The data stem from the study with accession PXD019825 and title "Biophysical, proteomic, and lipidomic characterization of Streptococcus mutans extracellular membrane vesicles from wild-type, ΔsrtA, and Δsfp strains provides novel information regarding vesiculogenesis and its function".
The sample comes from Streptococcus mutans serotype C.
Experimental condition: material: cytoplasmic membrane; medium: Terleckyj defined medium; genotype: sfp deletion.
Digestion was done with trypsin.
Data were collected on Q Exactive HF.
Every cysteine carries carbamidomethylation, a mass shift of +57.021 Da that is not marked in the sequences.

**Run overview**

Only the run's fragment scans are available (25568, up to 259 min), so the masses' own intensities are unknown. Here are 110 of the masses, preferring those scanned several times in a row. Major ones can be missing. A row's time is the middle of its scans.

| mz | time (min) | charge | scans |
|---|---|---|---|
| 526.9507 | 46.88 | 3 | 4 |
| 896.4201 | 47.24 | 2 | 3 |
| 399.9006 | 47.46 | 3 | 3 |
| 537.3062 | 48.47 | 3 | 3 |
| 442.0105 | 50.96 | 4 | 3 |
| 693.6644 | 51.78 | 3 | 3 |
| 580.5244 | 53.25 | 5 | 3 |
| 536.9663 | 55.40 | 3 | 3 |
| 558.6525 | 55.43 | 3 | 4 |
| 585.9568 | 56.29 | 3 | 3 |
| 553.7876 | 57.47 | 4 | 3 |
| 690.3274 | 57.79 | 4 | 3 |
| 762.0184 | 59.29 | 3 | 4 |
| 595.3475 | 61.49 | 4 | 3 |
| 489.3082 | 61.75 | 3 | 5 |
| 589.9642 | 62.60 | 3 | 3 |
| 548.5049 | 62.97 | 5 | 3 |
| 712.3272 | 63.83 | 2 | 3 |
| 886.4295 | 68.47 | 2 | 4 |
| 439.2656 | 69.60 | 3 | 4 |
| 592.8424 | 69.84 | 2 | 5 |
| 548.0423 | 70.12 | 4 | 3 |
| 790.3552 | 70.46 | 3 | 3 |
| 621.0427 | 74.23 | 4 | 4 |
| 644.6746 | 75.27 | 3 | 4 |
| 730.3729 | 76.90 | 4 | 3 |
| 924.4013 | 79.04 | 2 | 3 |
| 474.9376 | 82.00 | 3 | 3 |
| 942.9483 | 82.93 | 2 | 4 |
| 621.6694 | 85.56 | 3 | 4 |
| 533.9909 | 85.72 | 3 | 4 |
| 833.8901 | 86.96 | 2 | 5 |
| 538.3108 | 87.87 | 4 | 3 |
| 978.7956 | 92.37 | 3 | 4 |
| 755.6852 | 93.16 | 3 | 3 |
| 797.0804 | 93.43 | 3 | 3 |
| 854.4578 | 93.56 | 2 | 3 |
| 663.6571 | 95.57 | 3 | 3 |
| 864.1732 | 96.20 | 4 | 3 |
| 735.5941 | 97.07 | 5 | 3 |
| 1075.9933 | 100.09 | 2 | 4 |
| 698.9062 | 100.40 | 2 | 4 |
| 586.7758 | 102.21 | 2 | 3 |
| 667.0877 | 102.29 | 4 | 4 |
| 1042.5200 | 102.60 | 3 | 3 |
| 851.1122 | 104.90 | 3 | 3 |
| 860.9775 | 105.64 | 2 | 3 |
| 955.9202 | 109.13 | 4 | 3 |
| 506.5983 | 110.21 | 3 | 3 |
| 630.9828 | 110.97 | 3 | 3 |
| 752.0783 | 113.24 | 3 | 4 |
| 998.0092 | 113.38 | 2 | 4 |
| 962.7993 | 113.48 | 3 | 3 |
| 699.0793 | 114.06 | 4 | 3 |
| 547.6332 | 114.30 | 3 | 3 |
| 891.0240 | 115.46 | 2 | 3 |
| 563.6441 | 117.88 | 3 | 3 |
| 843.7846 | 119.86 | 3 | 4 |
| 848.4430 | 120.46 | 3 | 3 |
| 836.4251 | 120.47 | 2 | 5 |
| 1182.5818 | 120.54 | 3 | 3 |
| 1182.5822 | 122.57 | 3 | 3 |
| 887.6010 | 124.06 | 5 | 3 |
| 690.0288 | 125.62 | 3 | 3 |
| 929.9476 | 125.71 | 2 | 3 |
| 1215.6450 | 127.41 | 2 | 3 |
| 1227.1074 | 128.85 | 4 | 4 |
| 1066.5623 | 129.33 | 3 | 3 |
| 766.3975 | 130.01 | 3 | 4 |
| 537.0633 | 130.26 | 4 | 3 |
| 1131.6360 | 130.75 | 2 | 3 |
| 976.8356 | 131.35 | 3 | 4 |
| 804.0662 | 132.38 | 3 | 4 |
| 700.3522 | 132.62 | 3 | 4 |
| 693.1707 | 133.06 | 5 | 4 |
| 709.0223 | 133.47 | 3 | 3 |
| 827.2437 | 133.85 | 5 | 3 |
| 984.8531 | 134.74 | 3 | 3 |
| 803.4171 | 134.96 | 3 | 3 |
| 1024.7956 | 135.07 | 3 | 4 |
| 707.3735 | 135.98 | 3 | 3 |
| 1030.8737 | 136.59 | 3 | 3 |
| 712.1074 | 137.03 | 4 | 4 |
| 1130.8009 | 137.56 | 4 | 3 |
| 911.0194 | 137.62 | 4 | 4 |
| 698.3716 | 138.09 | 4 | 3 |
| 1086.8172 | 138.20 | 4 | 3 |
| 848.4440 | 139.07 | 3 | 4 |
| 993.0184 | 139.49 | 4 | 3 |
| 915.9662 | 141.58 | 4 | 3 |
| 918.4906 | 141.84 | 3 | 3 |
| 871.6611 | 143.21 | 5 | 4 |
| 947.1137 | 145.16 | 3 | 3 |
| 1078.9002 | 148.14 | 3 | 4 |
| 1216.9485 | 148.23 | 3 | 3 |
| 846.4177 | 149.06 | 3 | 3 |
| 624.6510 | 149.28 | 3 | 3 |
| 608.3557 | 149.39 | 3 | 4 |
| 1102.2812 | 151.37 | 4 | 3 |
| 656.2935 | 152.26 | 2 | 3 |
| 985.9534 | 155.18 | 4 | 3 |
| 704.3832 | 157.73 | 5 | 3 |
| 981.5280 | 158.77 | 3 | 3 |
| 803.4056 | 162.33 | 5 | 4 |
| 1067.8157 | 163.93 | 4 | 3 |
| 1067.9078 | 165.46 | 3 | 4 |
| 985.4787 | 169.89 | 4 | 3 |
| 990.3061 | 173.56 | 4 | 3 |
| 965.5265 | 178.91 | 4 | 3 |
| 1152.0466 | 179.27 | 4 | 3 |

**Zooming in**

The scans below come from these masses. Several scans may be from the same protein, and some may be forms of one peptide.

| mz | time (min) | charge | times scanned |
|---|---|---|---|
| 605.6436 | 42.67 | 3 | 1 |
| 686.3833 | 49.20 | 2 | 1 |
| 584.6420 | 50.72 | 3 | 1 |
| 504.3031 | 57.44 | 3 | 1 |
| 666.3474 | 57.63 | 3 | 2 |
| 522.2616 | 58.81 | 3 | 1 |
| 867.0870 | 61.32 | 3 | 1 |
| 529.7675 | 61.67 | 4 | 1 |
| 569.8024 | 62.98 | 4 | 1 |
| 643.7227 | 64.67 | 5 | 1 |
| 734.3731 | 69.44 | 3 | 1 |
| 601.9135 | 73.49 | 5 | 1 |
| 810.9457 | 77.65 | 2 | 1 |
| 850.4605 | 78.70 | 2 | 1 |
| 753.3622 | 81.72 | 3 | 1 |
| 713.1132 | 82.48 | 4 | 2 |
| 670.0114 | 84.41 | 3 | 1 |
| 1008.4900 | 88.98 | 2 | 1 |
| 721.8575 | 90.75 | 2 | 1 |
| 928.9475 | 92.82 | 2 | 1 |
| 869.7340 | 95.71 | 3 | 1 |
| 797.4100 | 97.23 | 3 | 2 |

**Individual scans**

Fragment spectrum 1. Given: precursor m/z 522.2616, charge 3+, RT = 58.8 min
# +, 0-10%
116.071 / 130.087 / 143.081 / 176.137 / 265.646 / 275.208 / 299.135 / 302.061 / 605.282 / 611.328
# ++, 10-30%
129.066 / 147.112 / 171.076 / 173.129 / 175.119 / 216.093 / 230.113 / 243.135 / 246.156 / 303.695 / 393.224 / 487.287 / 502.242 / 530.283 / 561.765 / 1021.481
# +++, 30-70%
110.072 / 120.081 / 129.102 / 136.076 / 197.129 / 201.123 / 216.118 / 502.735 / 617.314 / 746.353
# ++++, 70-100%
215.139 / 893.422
Top candidate: EIISTQFESHFAR [0.99]
From: Aminopeptidase (pepN, Q8DU26)
Labelled peaks:
175.119 → y1
246.156 → y2
393.224 → y3
530.283 → y4
265.646 → y4^2
617.314 → y5
746.353 → y6
893.422 → y7
1021.481 → y8
561.765 → y9^2
605.282 → y10^2
243.135 → b2
502.242 → y8-H2O^2
502.735 → y8-NH3^2
215.139 → a2
173.129 → internal-IS-CO
201.123 → internal-IS
230.113 → internal-TQ
110.072 → immonium H
120.081 → immonium F

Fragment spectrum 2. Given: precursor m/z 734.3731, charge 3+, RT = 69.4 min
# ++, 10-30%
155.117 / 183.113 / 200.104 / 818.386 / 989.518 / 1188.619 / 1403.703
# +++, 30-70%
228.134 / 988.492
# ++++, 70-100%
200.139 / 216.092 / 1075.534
Top candidate: NLAQEELNTLSGINEENKGK [0.90]
From: DUF1002 domain-containing protein (A0A0E4G1E9)
Labelled peaks:
818.386 → y7
988.492 → y9
1075.534 → y10
1188.619 → y11
1403.703 → y13
228.134 → b2
200.139 → a2
200.104 → internal-AQ

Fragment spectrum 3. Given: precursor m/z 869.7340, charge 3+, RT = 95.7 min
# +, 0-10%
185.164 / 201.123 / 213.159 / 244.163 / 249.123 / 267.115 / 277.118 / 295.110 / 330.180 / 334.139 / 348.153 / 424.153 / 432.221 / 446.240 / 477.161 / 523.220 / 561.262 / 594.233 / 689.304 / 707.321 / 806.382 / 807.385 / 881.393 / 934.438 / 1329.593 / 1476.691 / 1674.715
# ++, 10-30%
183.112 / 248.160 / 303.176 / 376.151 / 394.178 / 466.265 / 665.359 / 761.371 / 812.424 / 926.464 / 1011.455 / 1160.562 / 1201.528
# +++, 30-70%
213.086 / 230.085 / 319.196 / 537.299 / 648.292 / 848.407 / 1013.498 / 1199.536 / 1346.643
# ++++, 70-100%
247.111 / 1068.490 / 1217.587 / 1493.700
Top candidate: VIDESYVQPDYVMGYSLSEEQR [0.99]
From: DUF1002 domain-containing protein (A0A0E4G1E9)
Labelled peaks:
303.176 → y2
432.221 → y3
561.262 → y4
648.292 → y5
761.371 → y6
848.407 → y7
1011.455 → y8
1068.490 → y9
1199.536 → y10
213.159 → b2
707.321 → b6
806.382 → b7
934.438 → b8
689.304 → b6-H2O
1013.498 → b9-H2O
185.164 → a2
376.151 → internal-PDY
Likely interfering peptide: VM(ox)FEGFSNFQAFATK (2+, m/z 870.41): b2 247.111, y2 248.160, y3 319.196, b3 394.178, y4 466.265, b4 523.220, y5 537.299, y6 665.359, y7 812.424, y8 926.464, y10 1160.562, y11 1217.587, y13 1493.700

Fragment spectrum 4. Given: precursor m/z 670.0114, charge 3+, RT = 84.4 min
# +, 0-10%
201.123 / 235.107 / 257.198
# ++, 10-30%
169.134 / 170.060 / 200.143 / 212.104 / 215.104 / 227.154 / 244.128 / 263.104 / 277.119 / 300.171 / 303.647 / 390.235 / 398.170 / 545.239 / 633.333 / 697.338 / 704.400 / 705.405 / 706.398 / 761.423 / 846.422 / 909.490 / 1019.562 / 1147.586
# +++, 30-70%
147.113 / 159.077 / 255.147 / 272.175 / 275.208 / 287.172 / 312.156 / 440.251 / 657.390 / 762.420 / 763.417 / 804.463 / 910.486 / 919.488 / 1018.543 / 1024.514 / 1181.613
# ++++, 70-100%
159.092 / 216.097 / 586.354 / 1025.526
Top candidate: WLQTQGFEVDFAPVDKK [0.99]
From: Aminotransferase (SMU_841, Q8DUR2)
Labelled peaks:
147.113 → y1
275.208 → y2
390.235 → y3
586.354 → y5
657.390 → y6
804.463 → y7
919.488 → y8
1018.543 → y9
1147.586 → y10
300.171 → b2
257.198 → y2-H2O
846.422 → y15-NH3^2
697.338 → b6-NH3
272.175 → a2
312.156 → internal-PVD
440.251 → internal-PVDK
159.092 → immonium W

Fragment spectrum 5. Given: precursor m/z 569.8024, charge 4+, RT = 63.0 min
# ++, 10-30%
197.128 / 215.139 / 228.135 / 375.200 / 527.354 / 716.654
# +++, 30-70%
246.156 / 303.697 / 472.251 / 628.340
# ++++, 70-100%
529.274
Top candidate: EIVQYATDKKIDMIVGPEAR [0.90]
From: Adenine phosphoribosyltransferase (apt, Q8DT95)
Labelled peaks:
246.156 → y2
375.200 → y3
472.251 → y4
529.274 → y5
628.340 → y6
215.139 → a2
228.135 → internal-VQ

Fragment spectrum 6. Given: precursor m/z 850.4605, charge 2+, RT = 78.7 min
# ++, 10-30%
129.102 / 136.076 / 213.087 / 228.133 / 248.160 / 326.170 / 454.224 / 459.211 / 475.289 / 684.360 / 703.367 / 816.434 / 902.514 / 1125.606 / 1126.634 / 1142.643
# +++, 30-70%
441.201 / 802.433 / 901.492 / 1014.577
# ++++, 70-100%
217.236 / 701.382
Top candidate: ETLDVQIVTPENITK [0.99]
From: DUF1002 domain-containing protein (A0A0E4G1E9)
Labelled peaks:
248.160 → y2
475.289 → y4
701.382 → y6
802.433 → y7
901.492 → y8
1014.577 → y9
1142.643 → y10
459.211 → b4
129.102 → y1-H2O
684.360 → y6-NH3
1125.606 → y10-NH3
213.087 → b2-H2O
326.170 → b3-H2O
441.201 → b4-H2O
228.133 → internal-VQ

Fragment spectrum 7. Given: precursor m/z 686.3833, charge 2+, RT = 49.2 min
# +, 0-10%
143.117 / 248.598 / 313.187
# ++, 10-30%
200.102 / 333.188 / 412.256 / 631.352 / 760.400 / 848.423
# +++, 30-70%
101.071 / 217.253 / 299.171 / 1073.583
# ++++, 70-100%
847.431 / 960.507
Top candidate: VAQLISEQGISAR [0.99]
From: NAD(P)-binding domain-containing protein (SMU_796, Q8DUU7)
Labelled peaks:
333.188 → y3
631.352 → y6
760.400 → y7
847.431 → y8
960.507 → y9
1073.583 → y10
299.171 → b3
412.256 → b4
143.117 → a2
200.102 → internal-AQ
313.187 → internal-AQL
101.071 → immonium Q

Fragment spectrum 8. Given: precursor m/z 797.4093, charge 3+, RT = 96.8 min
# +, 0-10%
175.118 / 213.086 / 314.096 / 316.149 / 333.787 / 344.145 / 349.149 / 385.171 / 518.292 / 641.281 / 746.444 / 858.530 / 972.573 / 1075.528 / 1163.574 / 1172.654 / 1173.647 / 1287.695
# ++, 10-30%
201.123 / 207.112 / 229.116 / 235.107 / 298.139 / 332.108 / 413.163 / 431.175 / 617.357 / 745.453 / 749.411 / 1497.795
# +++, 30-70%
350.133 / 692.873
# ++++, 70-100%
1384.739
Top candidate: none found

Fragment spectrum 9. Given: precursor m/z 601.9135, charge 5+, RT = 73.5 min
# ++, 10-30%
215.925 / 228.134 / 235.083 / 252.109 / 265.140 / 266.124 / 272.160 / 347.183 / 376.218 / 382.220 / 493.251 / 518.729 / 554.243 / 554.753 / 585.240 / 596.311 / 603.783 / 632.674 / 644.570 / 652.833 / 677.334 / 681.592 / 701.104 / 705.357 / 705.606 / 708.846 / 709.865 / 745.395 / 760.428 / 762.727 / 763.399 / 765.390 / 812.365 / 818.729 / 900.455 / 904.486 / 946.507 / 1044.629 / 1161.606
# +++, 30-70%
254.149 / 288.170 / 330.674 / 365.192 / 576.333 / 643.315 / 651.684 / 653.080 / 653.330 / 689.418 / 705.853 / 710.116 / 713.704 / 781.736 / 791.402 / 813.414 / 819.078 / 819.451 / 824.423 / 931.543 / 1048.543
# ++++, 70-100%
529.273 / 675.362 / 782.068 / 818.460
Top candidate: AVLNHQGFDAGPLRLPLVACTDEEARR [0.99]
From: 4-hydroxy-tetrahydrodipicolinate synthase (dapA, Q8DUE5)
Labelled peaks:
330.674 → y5^2
518.729 → y8^2
554.243 → y9^2
603.783 → y10^2
708.846 → y12^2
765.390 → y13^2
632.674 → y16^3
651.684 → y17^3
675.362 → y18^3
713.704 → y19^3
762.727 → y20^3
781.736 → y21^3
824.423 → y22^3
643.315 → y5-NH3
365.192 → internal-LNH
493.251 → internal-LNHQ
782.068 → y21^3 isotope
Likely interfering peptide: TRFGTLDLSGLNPGEAR (3+, m/z 601.98): y5 529.273, b7 791.402, y9 900.455, b8 904.486, b10 1048.543

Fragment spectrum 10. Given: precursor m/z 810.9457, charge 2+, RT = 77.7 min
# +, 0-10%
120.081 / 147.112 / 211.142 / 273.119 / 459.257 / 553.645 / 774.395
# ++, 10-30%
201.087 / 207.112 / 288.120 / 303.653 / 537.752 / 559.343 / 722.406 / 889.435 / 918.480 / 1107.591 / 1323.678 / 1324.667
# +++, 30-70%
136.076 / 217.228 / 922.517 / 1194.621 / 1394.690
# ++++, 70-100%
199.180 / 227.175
Top candidate: LLAESGQISYAELVK [0.99]
From: Aminopeptidase (pepN, Q8DU26)
Labelled peaks:
147.112 → y1
559.343 → y5
722.406 → y6
922.517 → y8
1107.591 → y10
1194.621 → y11
1323.678 → y12
1394.690 → y13
227.175 → b2
199.180 → a2
201.087 → internal-AE
273.119 → internal-SGQ
288.120 → internal-AES
136.076 → immonium Y

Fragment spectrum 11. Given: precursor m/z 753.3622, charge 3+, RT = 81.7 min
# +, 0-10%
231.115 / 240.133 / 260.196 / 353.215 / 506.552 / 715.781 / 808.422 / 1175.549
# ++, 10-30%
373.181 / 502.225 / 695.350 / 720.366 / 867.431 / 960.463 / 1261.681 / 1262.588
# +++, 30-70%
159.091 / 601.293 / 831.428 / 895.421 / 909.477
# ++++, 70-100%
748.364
Top candidate: RTDEVFFTSGGTEGDNWVIK [0.99]
From: Aminotransferase (SMU_841, Q8DUR2)
Labelled peaks:
260.196 → y2
831.428 → y7
960.463 → y8
1175.549 → y11
1262.588 → y12
373.181 → b3
502.225 → b4
601.293 → b5
748.364 → b6
895.421 → b7
720.366 → a6
867.431 → a7
159.091 → immonium W

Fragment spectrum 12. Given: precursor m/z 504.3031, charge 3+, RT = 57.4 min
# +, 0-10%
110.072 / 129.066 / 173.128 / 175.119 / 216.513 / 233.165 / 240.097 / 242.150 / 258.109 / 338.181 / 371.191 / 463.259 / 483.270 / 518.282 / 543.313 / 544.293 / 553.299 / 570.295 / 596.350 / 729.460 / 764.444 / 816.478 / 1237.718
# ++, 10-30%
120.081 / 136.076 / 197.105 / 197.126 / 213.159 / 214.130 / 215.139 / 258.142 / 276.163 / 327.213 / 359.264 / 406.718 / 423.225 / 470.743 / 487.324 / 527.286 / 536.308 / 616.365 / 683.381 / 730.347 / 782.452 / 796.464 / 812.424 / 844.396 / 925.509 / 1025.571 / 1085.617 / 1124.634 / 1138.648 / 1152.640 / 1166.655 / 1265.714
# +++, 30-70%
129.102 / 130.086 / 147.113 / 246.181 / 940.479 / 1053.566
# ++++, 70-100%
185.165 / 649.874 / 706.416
Top candidate: VLGRPATSLEQLVK [0.99]
From: NAD(P)-binding domain-containing protein (SMU_796, Q8DUU7)
Labelled peaks:
147.113 → y1
246.181 → y2
359.264 → y3
487.324 → y4
616.365 → y5
816.478 → y7
1085.617 → y10
543.313 → y10^2
649.874 → y12^2
706.416 → y13^2
213.159 → b2
782.452 → b8
1152.640 → b11
1265.714 → b12
129.102 → y1-H2O
130.086 → y1-NH3
764.444 → b8-H2O
185.165 → a2
1124.634 → a11
1237.718 → a12
214.130 → internal-GR
240.097 → internal-EQ-H2O
242.150 → internal-QL
258.109 → internal-EQ
327.213 → internal-LGR
371.191 → internal-LEQ

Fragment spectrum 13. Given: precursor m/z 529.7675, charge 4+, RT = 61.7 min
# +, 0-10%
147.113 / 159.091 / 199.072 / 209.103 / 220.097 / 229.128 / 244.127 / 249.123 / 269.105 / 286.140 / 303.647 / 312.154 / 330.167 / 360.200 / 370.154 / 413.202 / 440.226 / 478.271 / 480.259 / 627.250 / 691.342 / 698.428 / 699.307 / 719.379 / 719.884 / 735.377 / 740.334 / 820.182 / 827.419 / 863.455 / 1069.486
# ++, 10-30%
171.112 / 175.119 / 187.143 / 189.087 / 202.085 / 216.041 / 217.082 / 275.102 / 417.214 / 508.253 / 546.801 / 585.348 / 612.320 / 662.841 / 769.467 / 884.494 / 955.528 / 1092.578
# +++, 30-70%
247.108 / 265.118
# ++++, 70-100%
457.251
Top candidate: EYGIDTLTMHADAIKPGQR [0.99]
From: Adenine phosphoribosyltransferase (apt, Q8DT95)
Labelled peaks:
175.119 → y1
360.200 → y3
457.251 → y4
229.128 → y4^2
585.348 → y5
698.428 → y6
769.467 → y7
884.494 → y8
955.528 → y9
478.271 → y9^2
1092.578 → y10
546.801 → y10^2
612.320 → y11^2
662.841 → y12^2
719.379 → y13^2
827.419 → y15^2
440.226 → y4-NH3
275.102 → b2-H2O
265.118 → a2
171.112 → internal-GI
189.087 → internal-DT-CO
199.072 → internal-DT-H2O
209.103 → internal-HA
217.082 → internal-DT
269.105 → internal-MH
286.140 → internal-GID
312.154 → internal-IDT-H2O
330.167 → internal-IDT
370.154 → internal-TMH
719.884 → y13^2 isotope

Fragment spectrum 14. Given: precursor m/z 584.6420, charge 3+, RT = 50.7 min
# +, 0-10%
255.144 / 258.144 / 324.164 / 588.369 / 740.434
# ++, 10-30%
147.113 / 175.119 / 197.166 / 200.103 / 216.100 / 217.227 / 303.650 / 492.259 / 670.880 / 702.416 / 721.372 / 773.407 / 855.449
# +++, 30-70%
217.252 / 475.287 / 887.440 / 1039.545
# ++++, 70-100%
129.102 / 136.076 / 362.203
Top candidate: no peptide assigned

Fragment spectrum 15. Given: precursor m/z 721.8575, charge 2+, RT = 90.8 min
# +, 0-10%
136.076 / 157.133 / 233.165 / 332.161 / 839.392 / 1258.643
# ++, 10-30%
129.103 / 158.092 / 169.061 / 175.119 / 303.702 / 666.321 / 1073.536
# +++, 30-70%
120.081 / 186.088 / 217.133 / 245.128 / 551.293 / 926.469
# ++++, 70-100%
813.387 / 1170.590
Top candidate: NASPFIFDSAAFR [0.99]
From: YSIRK-type signal peptide-containing protein (IGS65_004230, A0AAX1K4H8)
Labelled peaks:
175.119 → y1
551.293 → y5
666.321 → y6
813.387 → y7
926.469 → y8
1073.536 → y9
1170.590 → y10
186.088 → b2
169.061 → b2-NH3
158.092 → a2
245.128 → a3
332.161 → internal-SPF
120.081 → immonium F

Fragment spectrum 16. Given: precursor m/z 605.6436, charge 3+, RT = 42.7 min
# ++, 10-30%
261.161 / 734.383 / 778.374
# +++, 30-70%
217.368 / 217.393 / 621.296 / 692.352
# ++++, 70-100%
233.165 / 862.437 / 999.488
Top candidate: IFGNPSSLHQLGSQSSR [0.90]
From: Aminotransferase (SMU_841, Q8DUR2)
Labelled peaks:
621.296 → y6
734.383 → y7
862.437 → y8
999.488 → y9
692.352 → y13^2
261.161 → b2
233.165 → a2

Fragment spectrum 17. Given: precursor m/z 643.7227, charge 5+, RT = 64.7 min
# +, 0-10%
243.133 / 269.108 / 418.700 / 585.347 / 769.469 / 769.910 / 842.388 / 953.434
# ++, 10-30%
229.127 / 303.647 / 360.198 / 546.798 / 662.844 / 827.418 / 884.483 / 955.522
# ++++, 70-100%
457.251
Against scan 13, the neutral mass is about 1098.54 Da heavier. Shared peaks include scan 13's y4^2, y5, y7, y8, y9, y10^2, y12^2 and y15^2.
Top candidate: EVIEAHYEKEYGIDTLTMHADAIKPGQR [0.90]
From: Adenine phosphoribosyltransferase (apt, Q8DT95)
Labelled peaks:
360.198 → y3
457.251 → y4
229.127 → y4^2
585.347 → y5
769.469 → y7
884.483 → y8
955.522 → y9
546.798 → y10^2
662.844 → y12^2
769.910 → y14^2
827.418 → y15^2
842.388 → b7
953.434 → b8-H2O
243.133 → internal-IE
269.108 → internal-MH

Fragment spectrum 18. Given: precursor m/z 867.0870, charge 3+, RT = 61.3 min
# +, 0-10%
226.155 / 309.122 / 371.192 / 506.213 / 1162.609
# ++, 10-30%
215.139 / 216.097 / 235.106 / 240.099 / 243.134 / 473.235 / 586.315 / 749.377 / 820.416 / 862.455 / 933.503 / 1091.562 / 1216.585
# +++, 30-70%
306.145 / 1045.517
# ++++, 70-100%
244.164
Top candidate: LEQSQPMAHSVDNASAALYINDPK [0.90]
From: Protease HtpX homolog (htpX, Q93D93)
Labelled peaks:
244.164 → y2
473.235 → y4
586.315 → y5
749.377 → y6
862.455 → y7
933.503 → y8
1091.562 → y10
1162.609 → y11
243.134 → b2
371.192 → b3
226.155 → y2-H2O
215.139 → a2
216.097 → internal-QS

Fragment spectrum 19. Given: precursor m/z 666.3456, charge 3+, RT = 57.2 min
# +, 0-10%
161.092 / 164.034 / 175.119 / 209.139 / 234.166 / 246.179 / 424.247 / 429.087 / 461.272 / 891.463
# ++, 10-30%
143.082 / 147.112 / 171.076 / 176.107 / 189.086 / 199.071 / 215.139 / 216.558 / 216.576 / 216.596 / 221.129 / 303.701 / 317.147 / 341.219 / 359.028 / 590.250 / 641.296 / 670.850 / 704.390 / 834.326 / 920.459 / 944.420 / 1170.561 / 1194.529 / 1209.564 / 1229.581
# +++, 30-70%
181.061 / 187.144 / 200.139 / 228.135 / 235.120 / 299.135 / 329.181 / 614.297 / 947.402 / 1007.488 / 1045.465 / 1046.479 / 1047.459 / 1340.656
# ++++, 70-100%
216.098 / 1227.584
Top candidate: SQTLNLLGYSTDKDTNVK [0.99]
From: a variant or close relative of DUF1002 domain-containing protein (A0A0E4G1E9)
Labelled peaks:
147.112 → y1
246.179 → y2
461.272 → y4
704.390 → y6
920.459 → y8
1007.488 → y9
1170.561 → y10
1227.584 → y11
614.297 → y11^2
1340.656 → y12
670.850 → y12^2
891.463 → y16^2
216.098 → b2
317.147 → b3
1209.564 → y11-H2O
199.071 → b2-NH3
299.135 → b3-H2O
161.092 → internal-ST-CO
171.076 → internal-ST-H2O
187.144 → internal-TL-CO
189.086 → internal-ST
200.139 → internal-LN-CO
215.139 → internal-TL
228.135 → internal-LN
329.181 → internal-TLN
341.219 → internal-LNL

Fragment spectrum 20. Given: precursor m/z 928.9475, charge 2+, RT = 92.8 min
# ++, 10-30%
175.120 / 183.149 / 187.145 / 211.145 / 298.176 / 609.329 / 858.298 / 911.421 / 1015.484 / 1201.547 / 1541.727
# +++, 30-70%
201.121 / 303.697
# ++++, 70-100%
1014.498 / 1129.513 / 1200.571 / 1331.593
Top candidate: DISPLMAN(deam)GNAYSYAIR [0.85]
From: Adenine phosphoribosyltransferase (apt, Q8DT95)
Labelled peaks:
175.120 → y1
609.329 → y5
1014.498 → y9
1129.513 → y10
1200.571 → y11
1331.593 → y12
1541.727 → y14
201.121 → a2

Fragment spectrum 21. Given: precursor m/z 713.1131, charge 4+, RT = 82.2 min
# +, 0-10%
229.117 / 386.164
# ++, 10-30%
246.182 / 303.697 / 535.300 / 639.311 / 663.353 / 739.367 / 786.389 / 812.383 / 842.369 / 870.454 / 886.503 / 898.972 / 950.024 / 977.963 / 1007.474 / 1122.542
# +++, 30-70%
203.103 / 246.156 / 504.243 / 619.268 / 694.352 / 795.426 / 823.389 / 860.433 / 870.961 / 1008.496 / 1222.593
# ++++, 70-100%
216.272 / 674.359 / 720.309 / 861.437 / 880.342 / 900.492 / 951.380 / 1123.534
Top candidate: AVLNHQGFDAGPLRLPLVACTDEEAR [0.90]
From: 4-hydroxy-tetrahydrodipicolinate synthase (dapA, Q8DUE5)
Labelled peaks:
246.156 → y2
504.243 → y4
619.268 → y5
720.309 → y6
880.342 → y7
951.380 → y8
870.454 → y15^2
898.972 → y16^2
535.300 → b5
663.353 → b6
795.426 → b15^2
900.492 → b17^2
950.024 → b18^2
861.437 → y15-H2O^2
870.961 → y15^2 isotope

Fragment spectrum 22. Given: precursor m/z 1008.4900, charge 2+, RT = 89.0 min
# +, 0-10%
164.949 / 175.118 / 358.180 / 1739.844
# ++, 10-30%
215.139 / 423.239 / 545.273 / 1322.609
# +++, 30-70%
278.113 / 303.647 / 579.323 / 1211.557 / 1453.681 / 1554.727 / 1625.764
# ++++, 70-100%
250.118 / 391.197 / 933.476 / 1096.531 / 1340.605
Top candidate: NYIATIEDYPQEGVTFR [0.99]
From: Adenine phosphoribosyltransferase (apt, Q8DT95)
Labelled peaks:
175.118 → y1
423.239 → y3
579.323 → y5
933.476 → y8
1096.531 → y9
1211.557 → y10
1340.605 → y11
1453.681 → y12
1554.727 → y13
1625.764 → y14
278.113 → b2
391.197 → b3
1322.609 → y11-H2O
545.273 → b5-H2O
250.118 → a2
215.139 → internal-TI

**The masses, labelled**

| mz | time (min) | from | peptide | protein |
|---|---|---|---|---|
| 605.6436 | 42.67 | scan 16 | IFGNPSSLHQLGSQSSR | Aminotransferase (Q8DUR2) |
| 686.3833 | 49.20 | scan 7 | VAQLISEQGISAR | NAD(P)-binding domain-containing protein (Q8DUU7) |
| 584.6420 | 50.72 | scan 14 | unknown | - |
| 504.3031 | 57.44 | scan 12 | VLGRPATSLEQLVK | NAD(P)-binding domain-containing protein (Q8DUU7) |
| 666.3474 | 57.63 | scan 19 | SQTLNLLGYSTDKDTNVK | a variant or close relative of DUF1002 domain-containing protein (A0A0E4G1E9) |
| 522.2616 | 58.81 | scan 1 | EIISTQFESHFAR | pepN |
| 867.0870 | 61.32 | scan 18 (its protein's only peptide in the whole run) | LEQSQPMAHSVDNASAALYINDPK | htpX (rests on one peptide) |
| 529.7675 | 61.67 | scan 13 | EYGIDTLTMHADAIKPGQR | apt |
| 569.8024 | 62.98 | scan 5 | EIVQYATDKKIDMIVGPEAR | apt |
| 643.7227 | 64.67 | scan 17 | EVIEAHYEKEYGIDTLTMHADAIKPGQR | apt |
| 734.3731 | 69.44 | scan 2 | NLAQEELNTLSGINEENKGK | DUF1002 domain-containing protein (A0A0E4G1E9) |
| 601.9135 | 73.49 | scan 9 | AVLNHQGFDAGPLRLPLVACTDEEARR | dapA |
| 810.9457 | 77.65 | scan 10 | LLAESGQISYAELVK | pepN |
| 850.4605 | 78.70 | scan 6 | ETLDVQIVTPENITK | DUF1002 domain-containing protein (A0A0E4G1E9) |
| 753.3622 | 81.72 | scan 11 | RTDEVFFTSGGTEGDNWVIK | Aminotransferase (Q8DUR2) |
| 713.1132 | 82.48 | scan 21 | AVLNHQGFDAGPLRLPLVACTDEEAR | dapA |
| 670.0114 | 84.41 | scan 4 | WLQTQGFEVDFAPVDKK | Aminotransferase (Q8DUR2) |
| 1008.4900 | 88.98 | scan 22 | NYIATIEDYPQEGVTFR | apt |
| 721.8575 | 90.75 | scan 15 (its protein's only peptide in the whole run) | NASPFIFDSAAFR | YSIRK-type signal peptide-containing protein (A0AAX1K4H8) (rests on one peptide) |
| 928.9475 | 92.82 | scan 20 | DISPLMAN(deam)GNAYSYAIR | apt |
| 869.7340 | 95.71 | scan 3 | VIDESYVQPDYVMGYSLSEEQR | DUF1002 domain-containing protein (A0A0E4G1E9) |
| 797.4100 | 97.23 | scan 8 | unknown | - |

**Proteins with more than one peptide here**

- Scans 1 and 10: 2 peptides of Aminopeptidase (pepN, Q8DU26). These scans cover residues 114-126 and 556-570 of its 849 residues.
- Scans 2, 3, 6 and 19: 4 peptides of DUF1002 domain-containing protein (A0A0E4G1E9) or of its close relatives.
- Scans 4, 11 and 16: 3 peptides of Aminotransferase (SMU_841, Q8DUR2). These scans cover residues 27-43, 59-78 and 107-123 of its 380 residues.
- Scans 5, 13, 17, 20 and 22: 5 peptides of Adenine phosphoribosyltransferase (apt, Q8DT95). These scans cover residues 5-58 and 86-113 of its 172 residues.
- Scans 7 and 12: 2 peptides of NAD(P)-binding domain-containing protein (SMU_796, Q8DUU7). These scans cover residues 15-27 and 261-274 of its 277 residues.
- Scans 9 and 21: 2 peptides of 4-hydroxy-tetrahydrodipicolinate synthase (dapA, Q8DUE5). These scans cover residues 260-286 of its 293 residues.